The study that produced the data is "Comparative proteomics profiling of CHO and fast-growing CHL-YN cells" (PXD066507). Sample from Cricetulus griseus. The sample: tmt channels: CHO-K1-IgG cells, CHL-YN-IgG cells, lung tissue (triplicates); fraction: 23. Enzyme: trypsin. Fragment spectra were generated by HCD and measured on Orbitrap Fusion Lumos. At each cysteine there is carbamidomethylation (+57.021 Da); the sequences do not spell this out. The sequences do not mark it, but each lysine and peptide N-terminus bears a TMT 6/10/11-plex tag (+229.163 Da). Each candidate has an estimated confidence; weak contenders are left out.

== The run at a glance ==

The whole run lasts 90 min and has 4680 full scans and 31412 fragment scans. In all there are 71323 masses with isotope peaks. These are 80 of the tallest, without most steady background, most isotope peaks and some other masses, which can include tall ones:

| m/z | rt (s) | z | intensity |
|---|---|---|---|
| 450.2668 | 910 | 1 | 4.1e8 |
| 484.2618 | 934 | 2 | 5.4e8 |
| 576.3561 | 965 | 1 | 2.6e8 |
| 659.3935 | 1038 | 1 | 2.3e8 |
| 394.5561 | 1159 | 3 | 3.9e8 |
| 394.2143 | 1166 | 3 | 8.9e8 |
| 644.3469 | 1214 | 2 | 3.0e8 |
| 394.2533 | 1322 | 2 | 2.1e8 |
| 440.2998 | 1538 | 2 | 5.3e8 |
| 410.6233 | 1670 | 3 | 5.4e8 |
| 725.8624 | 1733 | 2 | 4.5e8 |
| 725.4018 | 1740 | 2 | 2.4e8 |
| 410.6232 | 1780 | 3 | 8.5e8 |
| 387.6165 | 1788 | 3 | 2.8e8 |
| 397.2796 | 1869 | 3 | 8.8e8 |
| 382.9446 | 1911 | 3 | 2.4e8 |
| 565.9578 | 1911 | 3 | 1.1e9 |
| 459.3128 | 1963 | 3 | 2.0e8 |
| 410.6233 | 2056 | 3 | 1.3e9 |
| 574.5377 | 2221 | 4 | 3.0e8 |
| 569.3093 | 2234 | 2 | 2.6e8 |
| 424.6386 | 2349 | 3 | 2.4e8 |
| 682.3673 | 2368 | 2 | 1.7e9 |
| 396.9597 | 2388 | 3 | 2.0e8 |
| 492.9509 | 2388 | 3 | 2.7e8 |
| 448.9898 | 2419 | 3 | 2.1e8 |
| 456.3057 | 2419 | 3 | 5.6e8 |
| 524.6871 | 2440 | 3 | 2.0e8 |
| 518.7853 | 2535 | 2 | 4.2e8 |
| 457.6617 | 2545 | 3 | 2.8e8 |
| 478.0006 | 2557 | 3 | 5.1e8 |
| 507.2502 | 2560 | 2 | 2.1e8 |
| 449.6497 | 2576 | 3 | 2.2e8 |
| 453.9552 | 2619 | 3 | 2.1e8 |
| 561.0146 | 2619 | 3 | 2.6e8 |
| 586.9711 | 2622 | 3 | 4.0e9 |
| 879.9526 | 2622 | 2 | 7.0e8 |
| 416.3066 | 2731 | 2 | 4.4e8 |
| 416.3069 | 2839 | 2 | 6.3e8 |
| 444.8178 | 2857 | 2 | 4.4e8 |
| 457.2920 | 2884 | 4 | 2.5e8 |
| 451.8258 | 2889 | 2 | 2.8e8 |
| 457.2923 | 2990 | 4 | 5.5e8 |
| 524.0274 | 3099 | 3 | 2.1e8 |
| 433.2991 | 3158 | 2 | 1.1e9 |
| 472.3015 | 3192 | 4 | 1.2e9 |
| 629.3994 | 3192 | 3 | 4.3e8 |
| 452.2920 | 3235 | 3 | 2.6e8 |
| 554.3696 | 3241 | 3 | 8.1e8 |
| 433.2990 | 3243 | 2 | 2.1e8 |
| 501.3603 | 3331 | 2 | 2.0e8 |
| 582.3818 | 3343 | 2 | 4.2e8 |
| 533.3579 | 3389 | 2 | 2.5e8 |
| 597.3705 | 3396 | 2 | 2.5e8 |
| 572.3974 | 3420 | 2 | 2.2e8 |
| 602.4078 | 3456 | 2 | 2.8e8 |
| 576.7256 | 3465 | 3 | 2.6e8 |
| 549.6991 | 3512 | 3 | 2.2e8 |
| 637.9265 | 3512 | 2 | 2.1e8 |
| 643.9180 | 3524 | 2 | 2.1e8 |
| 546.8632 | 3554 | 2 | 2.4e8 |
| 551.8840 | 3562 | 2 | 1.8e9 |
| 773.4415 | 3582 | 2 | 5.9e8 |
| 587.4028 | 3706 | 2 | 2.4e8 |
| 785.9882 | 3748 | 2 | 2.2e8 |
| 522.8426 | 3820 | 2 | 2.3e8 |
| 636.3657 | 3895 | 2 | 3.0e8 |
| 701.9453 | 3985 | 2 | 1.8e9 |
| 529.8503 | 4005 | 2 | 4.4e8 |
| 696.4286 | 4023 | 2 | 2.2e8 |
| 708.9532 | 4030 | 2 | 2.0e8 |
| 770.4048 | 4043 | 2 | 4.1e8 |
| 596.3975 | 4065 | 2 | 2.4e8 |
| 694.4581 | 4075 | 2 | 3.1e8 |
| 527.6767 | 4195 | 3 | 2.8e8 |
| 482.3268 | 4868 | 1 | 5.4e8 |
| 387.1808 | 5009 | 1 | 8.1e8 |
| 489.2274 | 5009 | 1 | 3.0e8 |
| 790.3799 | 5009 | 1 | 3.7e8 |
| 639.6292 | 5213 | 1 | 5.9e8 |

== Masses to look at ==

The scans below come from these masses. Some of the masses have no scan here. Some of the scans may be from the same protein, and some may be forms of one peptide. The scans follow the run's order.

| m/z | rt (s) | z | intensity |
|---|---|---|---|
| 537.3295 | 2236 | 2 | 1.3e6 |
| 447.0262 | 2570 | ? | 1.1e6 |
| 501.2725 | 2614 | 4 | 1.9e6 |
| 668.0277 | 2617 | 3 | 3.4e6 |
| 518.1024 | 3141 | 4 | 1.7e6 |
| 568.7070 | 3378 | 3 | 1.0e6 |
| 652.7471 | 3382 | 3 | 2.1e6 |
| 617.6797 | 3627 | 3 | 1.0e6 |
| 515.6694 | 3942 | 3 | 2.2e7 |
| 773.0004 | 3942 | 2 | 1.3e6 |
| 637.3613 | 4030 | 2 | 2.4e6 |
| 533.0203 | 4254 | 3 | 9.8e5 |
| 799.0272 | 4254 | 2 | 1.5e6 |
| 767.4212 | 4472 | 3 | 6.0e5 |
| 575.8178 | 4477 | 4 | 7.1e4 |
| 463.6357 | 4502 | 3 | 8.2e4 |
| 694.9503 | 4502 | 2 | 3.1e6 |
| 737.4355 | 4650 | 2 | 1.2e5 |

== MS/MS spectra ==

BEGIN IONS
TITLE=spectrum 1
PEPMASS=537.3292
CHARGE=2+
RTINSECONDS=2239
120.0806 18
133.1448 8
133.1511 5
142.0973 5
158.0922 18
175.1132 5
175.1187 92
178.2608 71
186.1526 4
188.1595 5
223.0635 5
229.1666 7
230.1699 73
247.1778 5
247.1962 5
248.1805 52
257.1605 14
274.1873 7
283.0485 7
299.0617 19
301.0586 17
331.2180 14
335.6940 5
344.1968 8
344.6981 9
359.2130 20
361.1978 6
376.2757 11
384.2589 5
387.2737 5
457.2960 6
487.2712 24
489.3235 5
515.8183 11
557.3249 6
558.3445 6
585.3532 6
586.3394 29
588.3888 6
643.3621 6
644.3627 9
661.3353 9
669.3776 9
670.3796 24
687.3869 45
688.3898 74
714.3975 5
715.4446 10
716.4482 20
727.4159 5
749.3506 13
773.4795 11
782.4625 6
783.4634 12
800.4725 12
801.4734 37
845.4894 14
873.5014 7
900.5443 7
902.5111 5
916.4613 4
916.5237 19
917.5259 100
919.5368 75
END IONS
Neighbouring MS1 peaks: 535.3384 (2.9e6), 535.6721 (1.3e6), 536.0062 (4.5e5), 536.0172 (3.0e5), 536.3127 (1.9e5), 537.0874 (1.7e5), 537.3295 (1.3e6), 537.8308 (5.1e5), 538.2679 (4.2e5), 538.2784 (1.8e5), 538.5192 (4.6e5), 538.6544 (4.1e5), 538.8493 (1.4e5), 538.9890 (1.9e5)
Peaks accounted for: y1-17 at 158.0922; y1 at 175.1187; intact tag at 230.1699; y2-17 at 257.1605; y2 at 274.1873; a1 at 331.2180; b1 at 359.2130; y3 at 387.2737; b2 at 487.2712; a3 at 558.3445; b3 at 586.3394; b4-18 at 669.3776; b4 at 687.3869; y6 at 715.4446; b5-18 at 782.4625; b5 at 800.4725
Call: EQVTIVR
Match probability: 85%
Protein: Actin cross-linking family 7 (Macf1, A0A9J7GP70)

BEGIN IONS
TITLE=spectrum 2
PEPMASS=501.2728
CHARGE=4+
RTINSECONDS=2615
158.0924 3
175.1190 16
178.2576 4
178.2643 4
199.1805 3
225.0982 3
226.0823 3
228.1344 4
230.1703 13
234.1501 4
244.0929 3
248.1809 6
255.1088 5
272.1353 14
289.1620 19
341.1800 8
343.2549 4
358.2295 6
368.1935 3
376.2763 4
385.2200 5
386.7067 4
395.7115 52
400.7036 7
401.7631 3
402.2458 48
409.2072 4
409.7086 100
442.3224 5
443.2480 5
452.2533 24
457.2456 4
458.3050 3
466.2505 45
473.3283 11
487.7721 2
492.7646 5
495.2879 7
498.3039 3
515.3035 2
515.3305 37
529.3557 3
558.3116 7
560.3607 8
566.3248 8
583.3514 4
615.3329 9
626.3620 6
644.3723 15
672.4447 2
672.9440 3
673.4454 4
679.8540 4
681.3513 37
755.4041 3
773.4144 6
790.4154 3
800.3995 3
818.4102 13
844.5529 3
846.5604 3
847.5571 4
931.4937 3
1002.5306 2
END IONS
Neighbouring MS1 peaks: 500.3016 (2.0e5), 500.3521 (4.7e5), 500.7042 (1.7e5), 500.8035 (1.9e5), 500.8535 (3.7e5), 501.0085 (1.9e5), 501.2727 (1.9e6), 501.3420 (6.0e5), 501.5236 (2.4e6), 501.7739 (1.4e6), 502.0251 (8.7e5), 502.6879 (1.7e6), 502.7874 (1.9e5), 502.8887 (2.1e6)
Peaks accounted for: y1-17 at 158.0924; y1 at 175.1190; int NE-18 at 226.0823; int LN at 228.1344; intact tag at 230.1703; int NE at 244.0929; y2-17 at 272.1353; y2 at 289.1620; b4(2+) at 341.1800; b1 at 358.2295; y3-17 at 385.2200; b5-18(2+) at 400.7036; y3 at 402.2458; b5(2+) at 409.7086; b6-18(2+) at 457.2456; b6(2+) at 466.2505; b7-18(2+) at 492.7646; b2 at 495.2879; y4-17 at 498.3039; y4 at 515.3305; b8(2+) at 558.3116; b3 at 566.3248; b9(2+) at 615.3329; y5-18 at 626.3620; y5 at 644.3723; b10(2+) at 679.8540; b4 at 681.3513; y6-18 at 755.4041; y6 at 773.4144; a5 at 790.4154; b5-18 at 800.3995; b5 at 818.4102; b6 at 931.4937; b7 at 1002.5306
Call: QHADHLALNEEIINR
Match probability: 99%
Protein: Actin cross-linking family 7 (Macf1, A0A9J7GP70)

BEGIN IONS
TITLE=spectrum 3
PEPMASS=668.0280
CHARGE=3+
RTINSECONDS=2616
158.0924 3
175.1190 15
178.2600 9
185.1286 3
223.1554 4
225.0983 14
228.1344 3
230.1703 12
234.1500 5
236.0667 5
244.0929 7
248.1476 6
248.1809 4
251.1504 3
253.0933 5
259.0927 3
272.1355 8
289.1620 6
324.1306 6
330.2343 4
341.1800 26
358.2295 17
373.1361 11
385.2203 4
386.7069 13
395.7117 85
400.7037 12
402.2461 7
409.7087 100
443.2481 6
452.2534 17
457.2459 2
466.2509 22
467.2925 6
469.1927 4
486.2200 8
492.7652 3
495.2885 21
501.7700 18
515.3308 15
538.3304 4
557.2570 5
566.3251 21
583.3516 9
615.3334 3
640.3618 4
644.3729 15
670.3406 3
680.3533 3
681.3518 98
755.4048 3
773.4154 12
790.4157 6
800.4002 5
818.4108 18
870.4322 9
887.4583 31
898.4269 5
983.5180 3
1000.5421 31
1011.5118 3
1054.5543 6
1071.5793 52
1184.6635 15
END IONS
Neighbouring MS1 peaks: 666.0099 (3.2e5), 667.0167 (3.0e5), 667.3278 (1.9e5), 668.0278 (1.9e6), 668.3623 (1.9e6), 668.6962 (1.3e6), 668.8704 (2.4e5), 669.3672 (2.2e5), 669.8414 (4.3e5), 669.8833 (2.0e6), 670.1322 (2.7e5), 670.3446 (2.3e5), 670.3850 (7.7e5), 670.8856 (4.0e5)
Same neutral mass as scan 2, in a different charge state and at about the same time. Shared peaks include that scan's b6(2+), b9(2+), y1, y2, y3, y4, y5 and y6.
Peaks accounted for: y1-17 at 158.0924; y1 at 175.1190; int LA at 185.1286; int HL-28 at 223.1554; int DH-28 at 225.0983; int LN at 228.1344; intact tag at 230.1703; int NE at 244.0929; b2(2+) at 248.1476; int HL at 251.1504; int DH at 253.0933; int EE at 259.0927; y2-17 at 272.1355; y2 at 289.1620; int HAD at 324.1306; a1 at 330.2343; b4(2+) at 341.1800; b1 at 358.2295; int NEE at 373.1361; y3-17 at 385.2203; b5-18(2+) at 400.7037; y3 at 402.2461; b5(2+) at 409.7087; b6-18(2+) at 457.2459; b6(2+) at 466.2509; a2 at 467.2925; int LNEE at 486.2200; b7-18(2+) at 492.7652; b2 at 495.2885; b7(2+) at 501.7700; y4 at 515.3308; a3 at 538.3304; b3 at 566.3251; b9(2+) at 615.3334; y5 at 644.3729; b4 at 681.3518; y6-18 at 755.4048; y6 at 773.4154; a5 at 790.4157; b5-18 at 800.4002; b5 at 818.4108; y7-17 at 870.4322; y7 at 887.4583; y8-17 at 983.5180; y8 at 1000.5421; y9-17 at 1054.5543; y9 at 1071.5793; y10 at 1184.6635
Call: QHADHLALNEEIINR
Match probability: 99%
Protein: Actin cross-linking family 7 (Macf1, A0A9J7GP70)

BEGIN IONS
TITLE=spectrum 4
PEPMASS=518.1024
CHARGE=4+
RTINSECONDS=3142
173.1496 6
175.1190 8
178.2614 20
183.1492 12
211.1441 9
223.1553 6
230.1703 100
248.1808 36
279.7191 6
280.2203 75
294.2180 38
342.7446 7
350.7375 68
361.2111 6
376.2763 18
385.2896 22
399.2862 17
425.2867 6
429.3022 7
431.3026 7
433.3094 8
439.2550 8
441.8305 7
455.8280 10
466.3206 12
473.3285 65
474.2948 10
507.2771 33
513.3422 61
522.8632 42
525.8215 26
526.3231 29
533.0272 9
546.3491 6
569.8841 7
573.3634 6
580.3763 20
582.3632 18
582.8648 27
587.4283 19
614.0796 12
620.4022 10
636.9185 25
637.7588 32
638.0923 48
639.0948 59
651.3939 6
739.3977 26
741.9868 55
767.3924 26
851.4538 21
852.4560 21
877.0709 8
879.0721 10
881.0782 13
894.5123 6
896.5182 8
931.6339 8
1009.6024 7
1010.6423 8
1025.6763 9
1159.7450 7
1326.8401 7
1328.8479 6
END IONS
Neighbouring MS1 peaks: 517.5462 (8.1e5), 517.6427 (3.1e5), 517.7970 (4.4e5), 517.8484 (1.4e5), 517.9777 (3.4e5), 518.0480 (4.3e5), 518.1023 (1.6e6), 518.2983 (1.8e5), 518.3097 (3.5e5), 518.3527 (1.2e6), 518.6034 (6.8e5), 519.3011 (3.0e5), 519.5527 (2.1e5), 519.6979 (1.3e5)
Peaks accounted for: intact tag at 230.1703; b1(2+) at 294.2180; b2(2+) at 342.7446; y1 at 376.2763; b3(2+) at 399.2862; int PIID at 439.2550; b4(2+) at 455.8280; y4(2+) at 466.3206; y2 at 473.3285; b5(2+) at 513.3422; y5(2+) at 522.8632; b8(3+) at 533.0272; b6(2+) at 569.8841; y6(2+) at 580.3763; b1 at 587.4283; b7(2+) at 620.4022; y7(2+) at 636.9185; y9(2+) at 741.9868; y4 at 931.6339; b5 at 1025.6763; y6 at 1159.7450
Call: KPIIDITKPK
Match probability: 99%
Protein: Leucine zipper transcription factor-like protein 1 (Lztfl1, A0A9J7GYY4)

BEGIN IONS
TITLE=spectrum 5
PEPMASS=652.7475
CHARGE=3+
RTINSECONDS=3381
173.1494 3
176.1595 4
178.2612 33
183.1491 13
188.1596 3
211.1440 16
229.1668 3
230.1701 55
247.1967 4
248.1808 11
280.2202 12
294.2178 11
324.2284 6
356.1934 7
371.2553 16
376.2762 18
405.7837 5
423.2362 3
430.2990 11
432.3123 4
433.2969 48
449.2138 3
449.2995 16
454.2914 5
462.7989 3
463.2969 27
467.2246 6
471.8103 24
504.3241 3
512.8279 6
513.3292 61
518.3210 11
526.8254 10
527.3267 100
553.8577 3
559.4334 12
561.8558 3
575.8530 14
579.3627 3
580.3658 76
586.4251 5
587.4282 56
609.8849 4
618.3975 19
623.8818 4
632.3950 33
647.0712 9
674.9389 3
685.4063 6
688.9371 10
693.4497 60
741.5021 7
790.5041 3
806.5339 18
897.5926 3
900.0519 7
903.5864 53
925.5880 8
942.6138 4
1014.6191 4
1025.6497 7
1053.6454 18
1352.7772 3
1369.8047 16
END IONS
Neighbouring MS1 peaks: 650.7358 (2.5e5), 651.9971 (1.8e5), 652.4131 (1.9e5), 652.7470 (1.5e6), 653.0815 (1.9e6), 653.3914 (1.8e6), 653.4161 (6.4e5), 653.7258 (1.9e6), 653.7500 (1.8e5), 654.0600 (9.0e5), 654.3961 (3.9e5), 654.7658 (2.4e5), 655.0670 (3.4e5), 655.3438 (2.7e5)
Peaks accounted for: int PL-28 at 183.1491; int PL at 211.1440; intact tag at 230.1701; b1(2+) at 294.2178; int PLL at 324.2284; b3(2+) at 371.2553; y1 at 376.2762; y2 at 433.2969; b5-18(2+) at 454.2914; b5(2+) at 463.2969; int PGPSQ at 467.2246; b6-18(2+) at 518.3210; b6(2+) at 527.3267; a1 at 559.4334; b7(2+) at 575.8530; y3 at 580.3658; b1 at 587.4282; b8-17(2+) at 623.8818; b8(2+) at 632.3950; prec-17(3+) at 647.0712; y11(2+) at 685.4063; b9(2+) at 688.9371; y4 at 693.4497; b3 at 741.5021; y5 at 806.5339; a5 at 897.5926; y6 at 903.5864; b5 at 925.5880; y7-17 at 1014.6191; a6 at 1025.6497; b6 at 1053.6454; y11-17 at 1352.7772; y11 at 1369.8047
Call: KPGPSQPLLFGK
Match probability: 99%
Protein: Branched-chain-amino-acid aminotransferase (Bcat2, A0A8C2MSD9)

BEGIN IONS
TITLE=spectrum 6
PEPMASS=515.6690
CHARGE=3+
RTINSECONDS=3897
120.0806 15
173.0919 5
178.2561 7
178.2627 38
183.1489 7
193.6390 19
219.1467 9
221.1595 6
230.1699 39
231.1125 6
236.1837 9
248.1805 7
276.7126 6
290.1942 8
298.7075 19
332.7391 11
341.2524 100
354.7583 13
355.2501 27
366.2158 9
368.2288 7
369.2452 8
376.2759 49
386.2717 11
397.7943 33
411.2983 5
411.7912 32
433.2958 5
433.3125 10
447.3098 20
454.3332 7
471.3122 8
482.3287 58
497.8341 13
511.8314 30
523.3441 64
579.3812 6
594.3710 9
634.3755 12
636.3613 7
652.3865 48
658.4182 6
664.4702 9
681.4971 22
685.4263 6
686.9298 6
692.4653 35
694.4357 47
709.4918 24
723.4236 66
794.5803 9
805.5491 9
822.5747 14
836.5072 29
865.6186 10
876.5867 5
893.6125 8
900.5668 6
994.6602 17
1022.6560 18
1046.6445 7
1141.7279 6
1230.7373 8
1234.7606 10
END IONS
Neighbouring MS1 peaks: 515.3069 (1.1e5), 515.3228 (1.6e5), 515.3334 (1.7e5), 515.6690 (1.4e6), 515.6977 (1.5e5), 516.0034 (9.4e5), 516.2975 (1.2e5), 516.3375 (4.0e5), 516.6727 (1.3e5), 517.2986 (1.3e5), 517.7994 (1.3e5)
Peaks accounted for: immonium F at 120.0806; b1(2+) at 193.6390; intact tag at 230.1699; b3-17(2+) at 290.1942; b3(2+) at 298.7075; b4(2+) at 355.2501; y1 at 376.2759; b1 at 386.2717; b5(2+) at 411.7912; b6(2+) at 447.3098; b2-17 at 482.3287; b7(2+) at 511.8314; y2 at 523.3441; b3-17 at 579.3812; y3-18 at 634.3755; y3 at 652.3865; a4 at 681.4971; b4-17 at 692.4653; b4 at 709.4918; y4 at 723.4236; a5 at 794.5803; b5-17 at 805.5491; b5 at 822.5747; y5 at 836.5072; a6 at 865.6186; b6-17 at 876.5867; b6 at 893.6125; a7 at 994.6602; b7 at 1022.6560; y7 at 1046.6445; y8-18 at 1141.7279
Call: RLPILAEFK
Match probability: 99%
Protein: Serine protease inhibitor A3N (LOC100763955, A0A3L7HN55)

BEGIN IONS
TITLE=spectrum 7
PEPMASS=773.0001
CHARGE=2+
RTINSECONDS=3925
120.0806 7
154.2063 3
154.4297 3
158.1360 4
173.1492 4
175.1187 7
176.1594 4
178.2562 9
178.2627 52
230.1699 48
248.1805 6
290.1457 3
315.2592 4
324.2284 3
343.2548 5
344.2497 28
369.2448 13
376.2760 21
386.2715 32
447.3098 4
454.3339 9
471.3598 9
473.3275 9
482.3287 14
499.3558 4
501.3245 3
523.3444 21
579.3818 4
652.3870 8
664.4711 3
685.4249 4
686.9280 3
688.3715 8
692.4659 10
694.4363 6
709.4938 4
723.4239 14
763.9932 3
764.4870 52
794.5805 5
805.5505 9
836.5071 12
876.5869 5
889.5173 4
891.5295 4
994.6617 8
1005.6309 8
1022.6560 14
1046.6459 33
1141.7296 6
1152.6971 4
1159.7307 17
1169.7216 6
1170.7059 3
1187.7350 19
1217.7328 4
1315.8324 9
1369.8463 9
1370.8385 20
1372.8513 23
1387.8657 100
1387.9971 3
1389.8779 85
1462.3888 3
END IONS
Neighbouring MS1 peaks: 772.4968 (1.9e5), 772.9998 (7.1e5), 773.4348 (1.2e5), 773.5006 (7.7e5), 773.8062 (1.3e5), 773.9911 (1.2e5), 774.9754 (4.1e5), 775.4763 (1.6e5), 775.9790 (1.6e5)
The same neutral mass as scan 6, in a different charge state and at about the same time. The peaks in common include that scan's b6(2+), b7, y1, y2, y3, y4, y5 and y7.
Peaks accounted for: immonium F at 120.0806; intact tag at 230.1699; int LPI at 324.2284; y1 at 376.2760; b1 at 386.2715; b6(2+) at 447.3098; a2 at 471.3598; b2-17 at 482.3287; b2 at 499.3558; y2 at 523.3444; b3-17 at 579.3818; y3 at 652.3870; b4-17 at 692.4659; b4 at 709.4938; y4 at 723.4239; prec-18(2+) at 763.9932; prec-17(2+) at 764.4870; b5-17 at 805.5505; y5 at 836.5071; b6-17 at 876.5869; a7 at 994.6617; b7-17 at 1005.6309; b7 at 1022.6560; y7 at 1046.6459; a8 at 1141.7296; b8-17 at 1152.6971; y8 at 1159.7307; b8 at 1169.7216
Call: RLPILAEFK
Match probability: 99%
Protein: Serine protease inhibitor A3N (LOC100763955, A0A3L7HN55)

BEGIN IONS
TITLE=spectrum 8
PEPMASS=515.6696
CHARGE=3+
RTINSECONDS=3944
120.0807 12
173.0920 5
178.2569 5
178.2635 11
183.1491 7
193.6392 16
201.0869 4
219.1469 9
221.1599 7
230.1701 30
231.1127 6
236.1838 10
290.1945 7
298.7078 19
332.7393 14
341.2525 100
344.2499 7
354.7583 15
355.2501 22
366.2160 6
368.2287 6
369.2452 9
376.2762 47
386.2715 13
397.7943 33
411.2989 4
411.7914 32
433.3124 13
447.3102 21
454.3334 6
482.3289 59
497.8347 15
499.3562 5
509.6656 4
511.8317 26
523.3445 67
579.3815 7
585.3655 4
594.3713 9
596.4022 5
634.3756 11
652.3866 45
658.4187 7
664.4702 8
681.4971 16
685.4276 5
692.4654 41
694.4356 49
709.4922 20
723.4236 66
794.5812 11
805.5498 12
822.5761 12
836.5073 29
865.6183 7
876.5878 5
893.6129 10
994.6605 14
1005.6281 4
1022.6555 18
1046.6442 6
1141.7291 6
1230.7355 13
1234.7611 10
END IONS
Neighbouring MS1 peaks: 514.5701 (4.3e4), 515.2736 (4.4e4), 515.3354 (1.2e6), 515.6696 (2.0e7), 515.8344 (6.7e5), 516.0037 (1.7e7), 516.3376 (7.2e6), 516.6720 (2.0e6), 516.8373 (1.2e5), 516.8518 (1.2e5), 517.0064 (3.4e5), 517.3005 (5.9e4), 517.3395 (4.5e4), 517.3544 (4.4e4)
The same neutral mass as scan 7, at another charge and at about the same time. Shared peaks include scan 7's b6(2+), b7, y1, y2, y3, y4, y5 and y7.
Peaks accounted for: immonium F at 120.0807; int AE-28 at 173.0920; b1(2+) at 193.6392; int AE at 201.0869; intact tag at 230.1701; b3-17(2+) at 290.1945; b3(2+) at 298.7078; b4(2+) at 355.2501; y1 at 376.2762; b1 at 386.2715; b5(2+) at 411.7914; b6(2+) at 447.3102; b2-17 at 482.3289; b2 at 499.3562; prec-18(3+) at 509.6656; b7(2+) at 511.8317; y2 at 523.3445; b3-17 at 579.3815; b8(2+) at 585.3655; b3 at 596.4022; y3-18 at 634.3756; y3 at 652.3866; a4 at 681.4971; b4-17 at 692.4654; b4 at 709.4922; y4 at 723.4236; a5 at 794.5812; b5-17 at 805.5498; b5 at 822.5761; y5 at 836.5073; a6 at 865.6183; b6-17 at 876.5878; b6 at 893.6129; a7 at 994.6605; b7-17 at 1005.6281; b7 at 1022.6555; y7 at 1046.6442
Call: RLPILAEFK
Match probability: 99%
Protein: Serine protease inhibitor A3N (LOC100763955, A0A3L7HN55)

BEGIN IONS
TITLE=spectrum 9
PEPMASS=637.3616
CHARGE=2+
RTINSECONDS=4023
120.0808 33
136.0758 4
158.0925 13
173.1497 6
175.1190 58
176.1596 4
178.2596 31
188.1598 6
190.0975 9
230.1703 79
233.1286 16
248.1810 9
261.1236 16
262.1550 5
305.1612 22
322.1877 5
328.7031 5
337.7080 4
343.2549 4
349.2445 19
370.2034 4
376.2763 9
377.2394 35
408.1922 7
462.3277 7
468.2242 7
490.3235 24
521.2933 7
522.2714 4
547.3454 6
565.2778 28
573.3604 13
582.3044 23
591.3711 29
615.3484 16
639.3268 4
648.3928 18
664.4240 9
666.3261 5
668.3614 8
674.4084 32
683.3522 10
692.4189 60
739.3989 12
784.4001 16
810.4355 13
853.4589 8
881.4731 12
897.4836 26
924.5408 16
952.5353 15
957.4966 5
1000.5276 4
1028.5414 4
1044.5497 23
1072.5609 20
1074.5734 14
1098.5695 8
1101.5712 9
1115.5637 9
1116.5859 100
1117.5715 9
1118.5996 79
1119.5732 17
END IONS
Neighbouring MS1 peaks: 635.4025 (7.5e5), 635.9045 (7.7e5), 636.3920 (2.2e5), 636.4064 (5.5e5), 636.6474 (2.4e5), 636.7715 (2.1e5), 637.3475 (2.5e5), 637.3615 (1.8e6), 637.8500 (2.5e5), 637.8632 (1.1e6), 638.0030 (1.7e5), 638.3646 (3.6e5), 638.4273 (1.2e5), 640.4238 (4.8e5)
Peaks accounted for: immonium F at 120.0808; immonium Y at 136.0758; y1-17 at 158.0925; y1 at 175.1190; intact tag at 230.1703; int PY-28 at 233.1286; int PY at 261.1236; y2-17 at 305.1612; y2 at 322.1877; a1 at 349.2445; b1 at 377.2394; int PYF at 408.1922; a2 at 462.3277; y3-17 at 468.2242; b2 at 490.3235; y4-17 at 565.2778; b3-18 at 573.3604; y4 at 582.3044; b3 at 591.3711; a4 at 664.4240; y5-17 at 666.3261; b4-18 at 674.4084; y5 at 683.3522; b4 at 692.4189; y6 at 784.4001; y7 at 897.4836; a6 at 924.5408; b6 at 952.5353
Call: FLTTPYFR
Match probability: 99%
Protein: Serine protease inhibitor A3N (LOC100763955, A0A3L7HN55)

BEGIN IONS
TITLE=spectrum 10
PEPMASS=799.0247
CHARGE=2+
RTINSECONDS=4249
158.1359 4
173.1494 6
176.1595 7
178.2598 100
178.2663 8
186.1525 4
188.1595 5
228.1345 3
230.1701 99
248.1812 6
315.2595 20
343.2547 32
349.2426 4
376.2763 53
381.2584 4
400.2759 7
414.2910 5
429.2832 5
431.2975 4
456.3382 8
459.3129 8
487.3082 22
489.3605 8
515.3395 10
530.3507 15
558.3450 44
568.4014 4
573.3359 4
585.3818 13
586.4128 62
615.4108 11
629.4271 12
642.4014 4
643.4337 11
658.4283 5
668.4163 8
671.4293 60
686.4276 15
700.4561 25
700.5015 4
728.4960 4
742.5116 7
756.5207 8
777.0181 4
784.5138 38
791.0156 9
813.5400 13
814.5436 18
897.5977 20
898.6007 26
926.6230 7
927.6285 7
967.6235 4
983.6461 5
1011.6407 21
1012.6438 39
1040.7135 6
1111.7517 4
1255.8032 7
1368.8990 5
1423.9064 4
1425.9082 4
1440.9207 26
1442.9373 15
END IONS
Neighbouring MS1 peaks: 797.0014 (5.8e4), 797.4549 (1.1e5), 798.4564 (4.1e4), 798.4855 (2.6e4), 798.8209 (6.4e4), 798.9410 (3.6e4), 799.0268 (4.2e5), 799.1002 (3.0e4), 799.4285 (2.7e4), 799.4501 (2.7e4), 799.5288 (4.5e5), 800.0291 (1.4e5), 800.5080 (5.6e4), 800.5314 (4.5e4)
Peaks accounted for: int LN at 228.1345; intact tag at 230.1701; a1 at 315.2595; b1 at 343.2547; y1 at 376.2763; b2 at 400.2759; a3 at 459.3129; b3 at 487.3082; y2 at 489.3605; a4 at 530.3507; b4 at 558.3450; y3-18 at 568.4014; y3 at 586.4128; a5 at 643.4337; b5 at 671.4293; y4 at 700.4561; a6 at 756.5207; b6 at 784.5138; y5 at 813.5400; b7 at 897.5977; y6 at 926.6230; y6+i at 927.6285; a8 at 983.6461; b8 at 1011.6407
Call: LGSALILNPLK
Match probability: 99%
Protein: a variant or close relative of Serine protease inhibitor A3N (LOC100763955, A0A3L7HN55)

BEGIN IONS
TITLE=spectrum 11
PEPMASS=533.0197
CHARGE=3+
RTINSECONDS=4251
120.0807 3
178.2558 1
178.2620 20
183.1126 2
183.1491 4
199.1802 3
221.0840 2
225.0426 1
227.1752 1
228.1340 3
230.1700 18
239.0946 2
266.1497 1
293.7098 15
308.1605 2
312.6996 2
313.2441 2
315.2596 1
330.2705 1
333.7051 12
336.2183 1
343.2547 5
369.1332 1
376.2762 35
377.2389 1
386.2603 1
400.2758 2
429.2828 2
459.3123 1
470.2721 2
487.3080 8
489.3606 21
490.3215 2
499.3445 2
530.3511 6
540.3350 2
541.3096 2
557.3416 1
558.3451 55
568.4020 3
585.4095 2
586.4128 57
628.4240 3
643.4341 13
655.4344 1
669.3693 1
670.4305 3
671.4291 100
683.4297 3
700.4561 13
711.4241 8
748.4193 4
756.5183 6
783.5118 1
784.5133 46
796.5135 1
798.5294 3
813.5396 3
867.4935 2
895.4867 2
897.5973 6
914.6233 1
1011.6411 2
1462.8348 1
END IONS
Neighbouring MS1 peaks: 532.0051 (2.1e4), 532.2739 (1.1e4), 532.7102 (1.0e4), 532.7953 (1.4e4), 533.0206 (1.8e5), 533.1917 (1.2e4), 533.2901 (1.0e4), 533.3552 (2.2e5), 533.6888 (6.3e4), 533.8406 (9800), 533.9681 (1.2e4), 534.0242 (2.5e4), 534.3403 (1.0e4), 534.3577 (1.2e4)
Same neutral mass as scan 10, in a different charge state and at about the same time. The peaks in common include scan 10's b6, b7, b8, y1, y2, y3, y4 and y5.
Peaks accounted for: int LI-28 at 199.1802; int LI at 227.1752; int LN at 228.1340; intact tag at 230.1700; y3(2+) at 293.7098; a1 at 315.2596; b1 at 343.2547; y1 at 376.2762; b2 at 400.2758; a3 at 459.3123; b3 at 487.3080; y2 at 489.3606; a4 at 530.3511; b4-18 at 540.3350; b4 at 558.3451; y3-18 at 568.4020; y3 at 586.4128; a5 at 643.4341; b5 at 671.4291; y4-17 at 683.4297; y4 at 700.4561; a6 at 756.5183; b6 at 784.5133; y5-17 at 796.5135; y5 at 813.5396; b7 at 897.5973; b8 at 1011.6411
Call: LGSALILNPLK
Match probability: 99%
Protein: a variant or close relative of Serine protease inhibitor A3N (LOC100763955, A0A3L7HN55)

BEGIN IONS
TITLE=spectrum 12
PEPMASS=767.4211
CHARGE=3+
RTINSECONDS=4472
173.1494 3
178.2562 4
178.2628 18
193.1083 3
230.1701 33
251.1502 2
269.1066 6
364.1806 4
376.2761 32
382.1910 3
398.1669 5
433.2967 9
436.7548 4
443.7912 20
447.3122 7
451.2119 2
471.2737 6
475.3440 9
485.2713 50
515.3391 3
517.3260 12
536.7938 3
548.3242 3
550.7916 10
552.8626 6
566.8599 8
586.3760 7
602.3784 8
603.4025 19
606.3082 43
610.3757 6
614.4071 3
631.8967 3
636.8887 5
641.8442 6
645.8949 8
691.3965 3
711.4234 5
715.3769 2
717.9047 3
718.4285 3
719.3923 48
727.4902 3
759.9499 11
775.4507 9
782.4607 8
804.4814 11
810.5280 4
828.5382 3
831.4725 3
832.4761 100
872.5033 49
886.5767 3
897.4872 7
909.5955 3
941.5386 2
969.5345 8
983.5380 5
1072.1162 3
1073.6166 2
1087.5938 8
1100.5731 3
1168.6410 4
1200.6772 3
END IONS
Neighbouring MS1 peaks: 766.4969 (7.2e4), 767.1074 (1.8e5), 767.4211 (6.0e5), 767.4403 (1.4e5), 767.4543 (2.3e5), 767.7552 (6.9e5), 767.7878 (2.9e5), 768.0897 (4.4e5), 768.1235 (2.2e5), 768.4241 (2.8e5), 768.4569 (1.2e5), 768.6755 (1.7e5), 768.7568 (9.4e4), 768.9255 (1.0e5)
Peaks accounted for: intact tag at 230.1701; int LH at 251.1502; int HM at 269.1066; y1 at 376.2761; int LHM at 382.1910; int QPGD at 398.1669; y6(2+) at 436.7548; y2 at 475.3440; b7(2+) at 485.2713; b8(2+) at 550.7916; y3-17 at 586.3760; y3 at 603.4025; b4 at 606.3082; b10-18(2+) at 641.8442; a5 at 691.3965; y4 at 718.4285; b5 at 719.3923; y5 at 775.4507; a6 at 804.4814; b6 at 832.4761; y6 at 872.5033; a7 at 941.5386; b7 at 969.5345; y7-17 at 983.5380; y8 at 1087.5938; b8 at 1100.5731; y9 at 1200.6772
Call: GFGDLLHMLSQPGDQVK
Match probability: 99%
Protein: Serine protease inhibitor A3N (LOC100763955, A0A3L7HN55)
Probably mixed in: ALKDFVASIDATYAK/3 at m/z 767.45, with y2 at 447.3122; y3 at 610.3757; y4 at 711.4234; y5 at 782.4607; b4 at 886.5767; y6 at 897.4872; y9 at 1168.6410

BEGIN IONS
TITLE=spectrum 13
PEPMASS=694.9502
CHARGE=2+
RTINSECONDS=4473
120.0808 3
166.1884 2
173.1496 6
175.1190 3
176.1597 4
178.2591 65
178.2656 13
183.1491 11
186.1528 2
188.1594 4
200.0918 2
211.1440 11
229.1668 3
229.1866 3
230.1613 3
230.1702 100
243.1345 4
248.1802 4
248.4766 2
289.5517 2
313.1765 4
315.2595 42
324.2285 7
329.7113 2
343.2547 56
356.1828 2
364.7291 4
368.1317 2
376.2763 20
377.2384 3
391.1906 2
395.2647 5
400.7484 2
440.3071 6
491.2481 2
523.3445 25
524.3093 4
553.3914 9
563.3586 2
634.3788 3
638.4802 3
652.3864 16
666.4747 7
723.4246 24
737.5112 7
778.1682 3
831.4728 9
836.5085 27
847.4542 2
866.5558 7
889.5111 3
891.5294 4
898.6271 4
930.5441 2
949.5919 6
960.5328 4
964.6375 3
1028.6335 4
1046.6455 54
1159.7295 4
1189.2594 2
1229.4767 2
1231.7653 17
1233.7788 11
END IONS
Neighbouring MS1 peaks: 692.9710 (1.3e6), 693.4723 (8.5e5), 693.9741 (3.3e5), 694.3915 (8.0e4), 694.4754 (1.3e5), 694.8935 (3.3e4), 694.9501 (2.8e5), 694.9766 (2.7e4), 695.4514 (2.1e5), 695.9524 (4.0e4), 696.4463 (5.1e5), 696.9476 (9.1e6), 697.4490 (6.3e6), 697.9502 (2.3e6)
Against scan 6, the neutral mass is about 156.10 Da lighter. The peaks in common include that scan's y1, y2, y3, y4, y5 and y7. Moved by the same mass: scan 6's b4 to 553.3914 (b3 here), b5 to 666.4747 (b4 here), b6 to 737.5112 (b5 here), b7 to 866.5558 (b6 here).
Peaks accounted for: immonium F at 120.0808; int PI-28 at 183.1491; int PI at 211.1440; intact tag at 230.1702; a1 at 315.2595; int PIL at 324.2285; b1 at 343.2547; y1 at 376.2763; int PILA at 395.2647; b2 at 440.3071; y2 at 523.3445; int PILAE at 524.3093; b3 at 553.3914; y3-18 at 634.3788; a4 at 638.4802; y3 at 652.3864; b4 at 666.4747; y4 at 723.4246; b5 at 737.5112; y5 at 836.5085; b6 at 866.5558; y6 at 949.5919; y7-18 at 1028.6335; y7 at 1046.6455
Call: LPILAEFK
Match probability: 99%
Protein: Serine protease inhibitor A3N (LOC100763955, A0A3L7HN55)

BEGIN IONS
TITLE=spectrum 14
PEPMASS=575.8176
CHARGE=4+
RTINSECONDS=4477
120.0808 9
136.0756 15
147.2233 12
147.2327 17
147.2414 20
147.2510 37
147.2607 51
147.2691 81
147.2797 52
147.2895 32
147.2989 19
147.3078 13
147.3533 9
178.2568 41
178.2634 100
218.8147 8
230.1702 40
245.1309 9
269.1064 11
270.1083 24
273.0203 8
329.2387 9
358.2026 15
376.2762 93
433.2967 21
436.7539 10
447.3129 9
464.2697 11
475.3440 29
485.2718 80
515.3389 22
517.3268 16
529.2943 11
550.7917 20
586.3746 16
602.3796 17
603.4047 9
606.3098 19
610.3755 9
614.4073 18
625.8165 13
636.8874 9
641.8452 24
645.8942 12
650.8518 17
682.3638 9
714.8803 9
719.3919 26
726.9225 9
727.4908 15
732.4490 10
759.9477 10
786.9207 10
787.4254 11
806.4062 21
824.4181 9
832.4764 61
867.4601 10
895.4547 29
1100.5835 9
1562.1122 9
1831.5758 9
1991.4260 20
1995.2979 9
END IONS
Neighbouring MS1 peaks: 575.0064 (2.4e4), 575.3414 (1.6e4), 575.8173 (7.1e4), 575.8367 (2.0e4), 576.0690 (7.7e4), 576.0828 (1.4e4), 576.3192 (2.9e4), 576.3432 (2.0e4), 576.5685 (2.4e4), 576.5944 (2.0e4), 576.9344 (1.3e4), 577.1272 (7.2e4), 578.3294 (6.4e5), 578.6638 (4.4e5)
The same neutral mass as scan 12, in a different charge state and at about the same time. The peaks in common include that scan's b6, b7(2+), b8, b8(2+), y1, y2, y3 and y6(2+).
Peaks accounted for: immonium F at 120.0808; intact tag at 230.1702; int PGD at 270.1083; y1 at 376.2762; y6(2+) at 436.7539; y2 at 475.3440; b7(2+) at 485.2718; b8(2+) at 550.7917; y3-17 at 586.3746; y3 at 603.4047; b4 at 606.3098; b10-18(2+) at 641.8452; b10(2+) at 650.8518; b11(2+) at 714.8803; b5 at 719.3919; b6 at 832.4764; b8 at 1100.5835
Call: GFGDLLHMLSQPGDQVK
Match probability: 99%
Protein: Serine protease inhibitor A3N (LOC100763955, A0A3L7HN55)

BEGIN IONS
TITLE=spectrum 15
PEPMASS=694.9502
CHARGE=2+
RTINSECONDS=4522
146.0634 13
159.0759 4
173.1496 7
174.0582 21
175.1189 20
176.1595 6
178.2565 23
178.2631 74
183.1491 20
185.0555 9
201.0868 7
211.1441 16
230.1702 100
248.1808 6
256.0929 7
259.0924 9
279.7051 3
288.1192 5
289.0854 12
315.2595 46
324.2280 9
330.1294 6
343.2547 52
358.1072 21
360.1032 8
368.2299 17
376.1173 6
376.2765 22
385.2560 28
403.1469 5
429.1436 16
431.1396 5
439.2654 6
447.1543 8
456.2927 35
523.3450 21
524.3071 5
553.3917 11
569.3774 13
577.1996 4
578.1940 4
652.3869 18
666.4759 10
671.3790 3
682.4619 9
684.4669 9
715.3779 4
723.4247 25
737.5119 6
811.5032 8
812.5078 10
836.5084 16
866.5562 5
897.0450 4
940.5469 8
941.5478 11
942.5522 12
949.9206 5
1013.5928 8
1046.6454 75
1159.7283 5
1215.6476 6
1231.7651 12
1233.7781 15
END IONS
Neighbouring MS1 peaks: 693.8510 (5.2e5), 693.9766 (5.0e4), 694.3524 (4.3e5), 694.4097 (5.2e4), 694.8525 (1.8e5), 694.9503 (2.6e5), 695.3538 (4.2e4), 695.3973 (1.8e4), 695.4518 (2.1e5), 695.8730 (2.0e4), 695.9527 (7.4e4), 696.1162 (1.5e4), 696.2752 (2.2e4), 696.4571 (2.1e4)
The same precursor as scan 13. Recurring here: that scan's b5, b6, y1, y2, y3, y4, y5 and y7.
Peaks accounted for: intact tag at 230.1702; a1 at 315.2595; int PIL at 324.2280; b1 at 343.2547; y1 at 376.2765; y2 at 523.3450; int PILAE at 524.3071; b3 at 553.3917; y3 at 652.3869; b4 at 666.4759; int PILAEF at 671.3790; y4 at 723.4247; b5 at 737.5119; y5 at 836.5084; b6 at 866.5562; y7 at 1046.6454
Call: LPILAEFK
Match probability: 99%
Protein: Serine protease inhibitor A3N (LOC100763955, A0A3L7HN55)

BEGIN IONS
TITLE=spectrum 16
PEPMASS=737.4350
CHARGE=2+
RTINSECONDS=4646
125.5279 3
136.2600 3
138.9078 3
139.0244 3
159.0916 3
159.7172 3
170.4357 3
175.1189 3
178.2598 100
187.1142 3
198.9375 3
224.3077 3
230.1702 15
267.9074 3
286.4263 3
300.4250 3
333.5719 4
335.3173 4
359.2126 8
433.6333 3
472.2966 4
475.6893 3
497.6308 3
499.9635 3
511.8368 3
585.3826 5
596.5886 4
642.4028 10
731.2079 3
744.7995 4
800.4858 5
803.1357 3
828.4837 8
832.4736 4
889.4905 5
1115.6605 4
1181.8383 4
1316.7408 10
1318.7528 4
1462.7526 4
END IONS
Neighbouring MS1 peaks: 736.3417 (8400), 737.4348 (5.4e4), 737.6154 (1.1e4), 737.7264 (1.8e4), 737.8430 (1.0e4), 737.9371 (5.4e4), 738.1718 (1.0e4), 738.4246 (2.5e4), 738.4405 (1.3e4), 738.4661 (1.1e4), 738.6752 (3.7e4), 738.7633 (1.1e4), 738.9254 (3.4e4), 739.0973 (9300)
Peaks accounted for: immonium W at 159.0916; y1 at 175.1189; intact tag at 230.1702; b1 at 359.2126; b2 at 472.2966; b3 at 585.3826; b4 at 642.4028; a5 at 800.4858; b5 at 828.4837; y7 at 832.4736; y8 at 889.4905; y10 at 1115.6605
Call: ELLGWVSTLAR
Match probability: 99%
Protein: Actin cross-linking family 7 (Macf1, A0A9J7GP70)

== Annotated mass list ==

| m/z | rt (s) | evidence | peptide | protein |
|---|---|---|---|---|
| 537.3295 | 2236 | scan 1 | EQVTIVR | Macf1 |
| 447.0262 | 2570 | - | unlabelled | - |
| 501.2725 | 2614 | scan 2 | QHADHLALNEEIINR | Macf1 |
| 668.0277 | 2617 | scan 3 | QHADHLALNEEIINR | Macf1 |
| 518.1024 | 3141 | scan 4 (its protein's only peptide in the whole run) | KPIIDITKPK | Lztfl1 (rests on one peptide) |
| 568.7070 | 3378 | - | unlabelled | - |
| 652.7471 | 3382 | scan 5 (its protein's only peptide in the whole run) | KPGPSQPLLFGK | Bcat2 (rests on one peptide) |
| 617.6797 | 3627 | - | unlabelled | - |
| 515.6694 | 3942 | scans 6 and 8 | RLPILAEFK | Serine protease inhibitor A3N (A0A3L7HN55) |
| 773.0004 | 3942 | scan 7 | RLPILAEFK | Serine protease inhibitor A3N (A0A3L7HN55) |
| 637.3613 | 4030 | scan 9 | FLTTPYFR | Serine protease inhibitor A3N (A0A3L7HN55) |
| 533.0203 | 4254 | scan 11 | LGSALILNPLK | a variant or close relative of Serine protease inhibitor A3N (A0A3L7HN55) |
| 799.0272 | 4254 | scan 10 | LGSALILNPLK | a variant or close relative of Serine protease inhibitor A3N (A0A3L7HN55) |
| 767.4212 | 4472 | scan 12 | GFGDLLHMLSQPGDQVK | Serine protease inhibitor A3N (A0A3L7HN55) |
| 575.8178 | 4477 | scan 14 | GFGDLLHMLSQPGDQVK | Serine protease inhibitor A3N (A0A3L7HN55) |
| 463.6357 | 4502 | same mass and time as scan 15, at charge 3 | LPILAEFK | Serine protease inhibitor A3N (A0A3L7HN55) |
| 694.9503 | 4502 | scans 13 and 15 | LPILAEFK | Serine protease inhibitor A3N (A0A3L7HN55) |
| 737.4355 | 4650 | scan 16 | ELLGWVSTLAR | Macf1 |

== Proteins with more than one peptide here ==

- Scans 1, 2, 3 and 16: 3 peptides of Actin cross-linking family 7 (Macf1, A0A9J7GP70). These scans cover residues 1433-1443, 2177-2183 and 5561-5575 of its 7463 residues.
- Scans 6, 7, 8, 9, 10, 11, 12, 13, 14 and 15: 5 peptides of Serine protease inhibitor A3N (LOC100763955, A0A3L7HN55) or of its close relatives.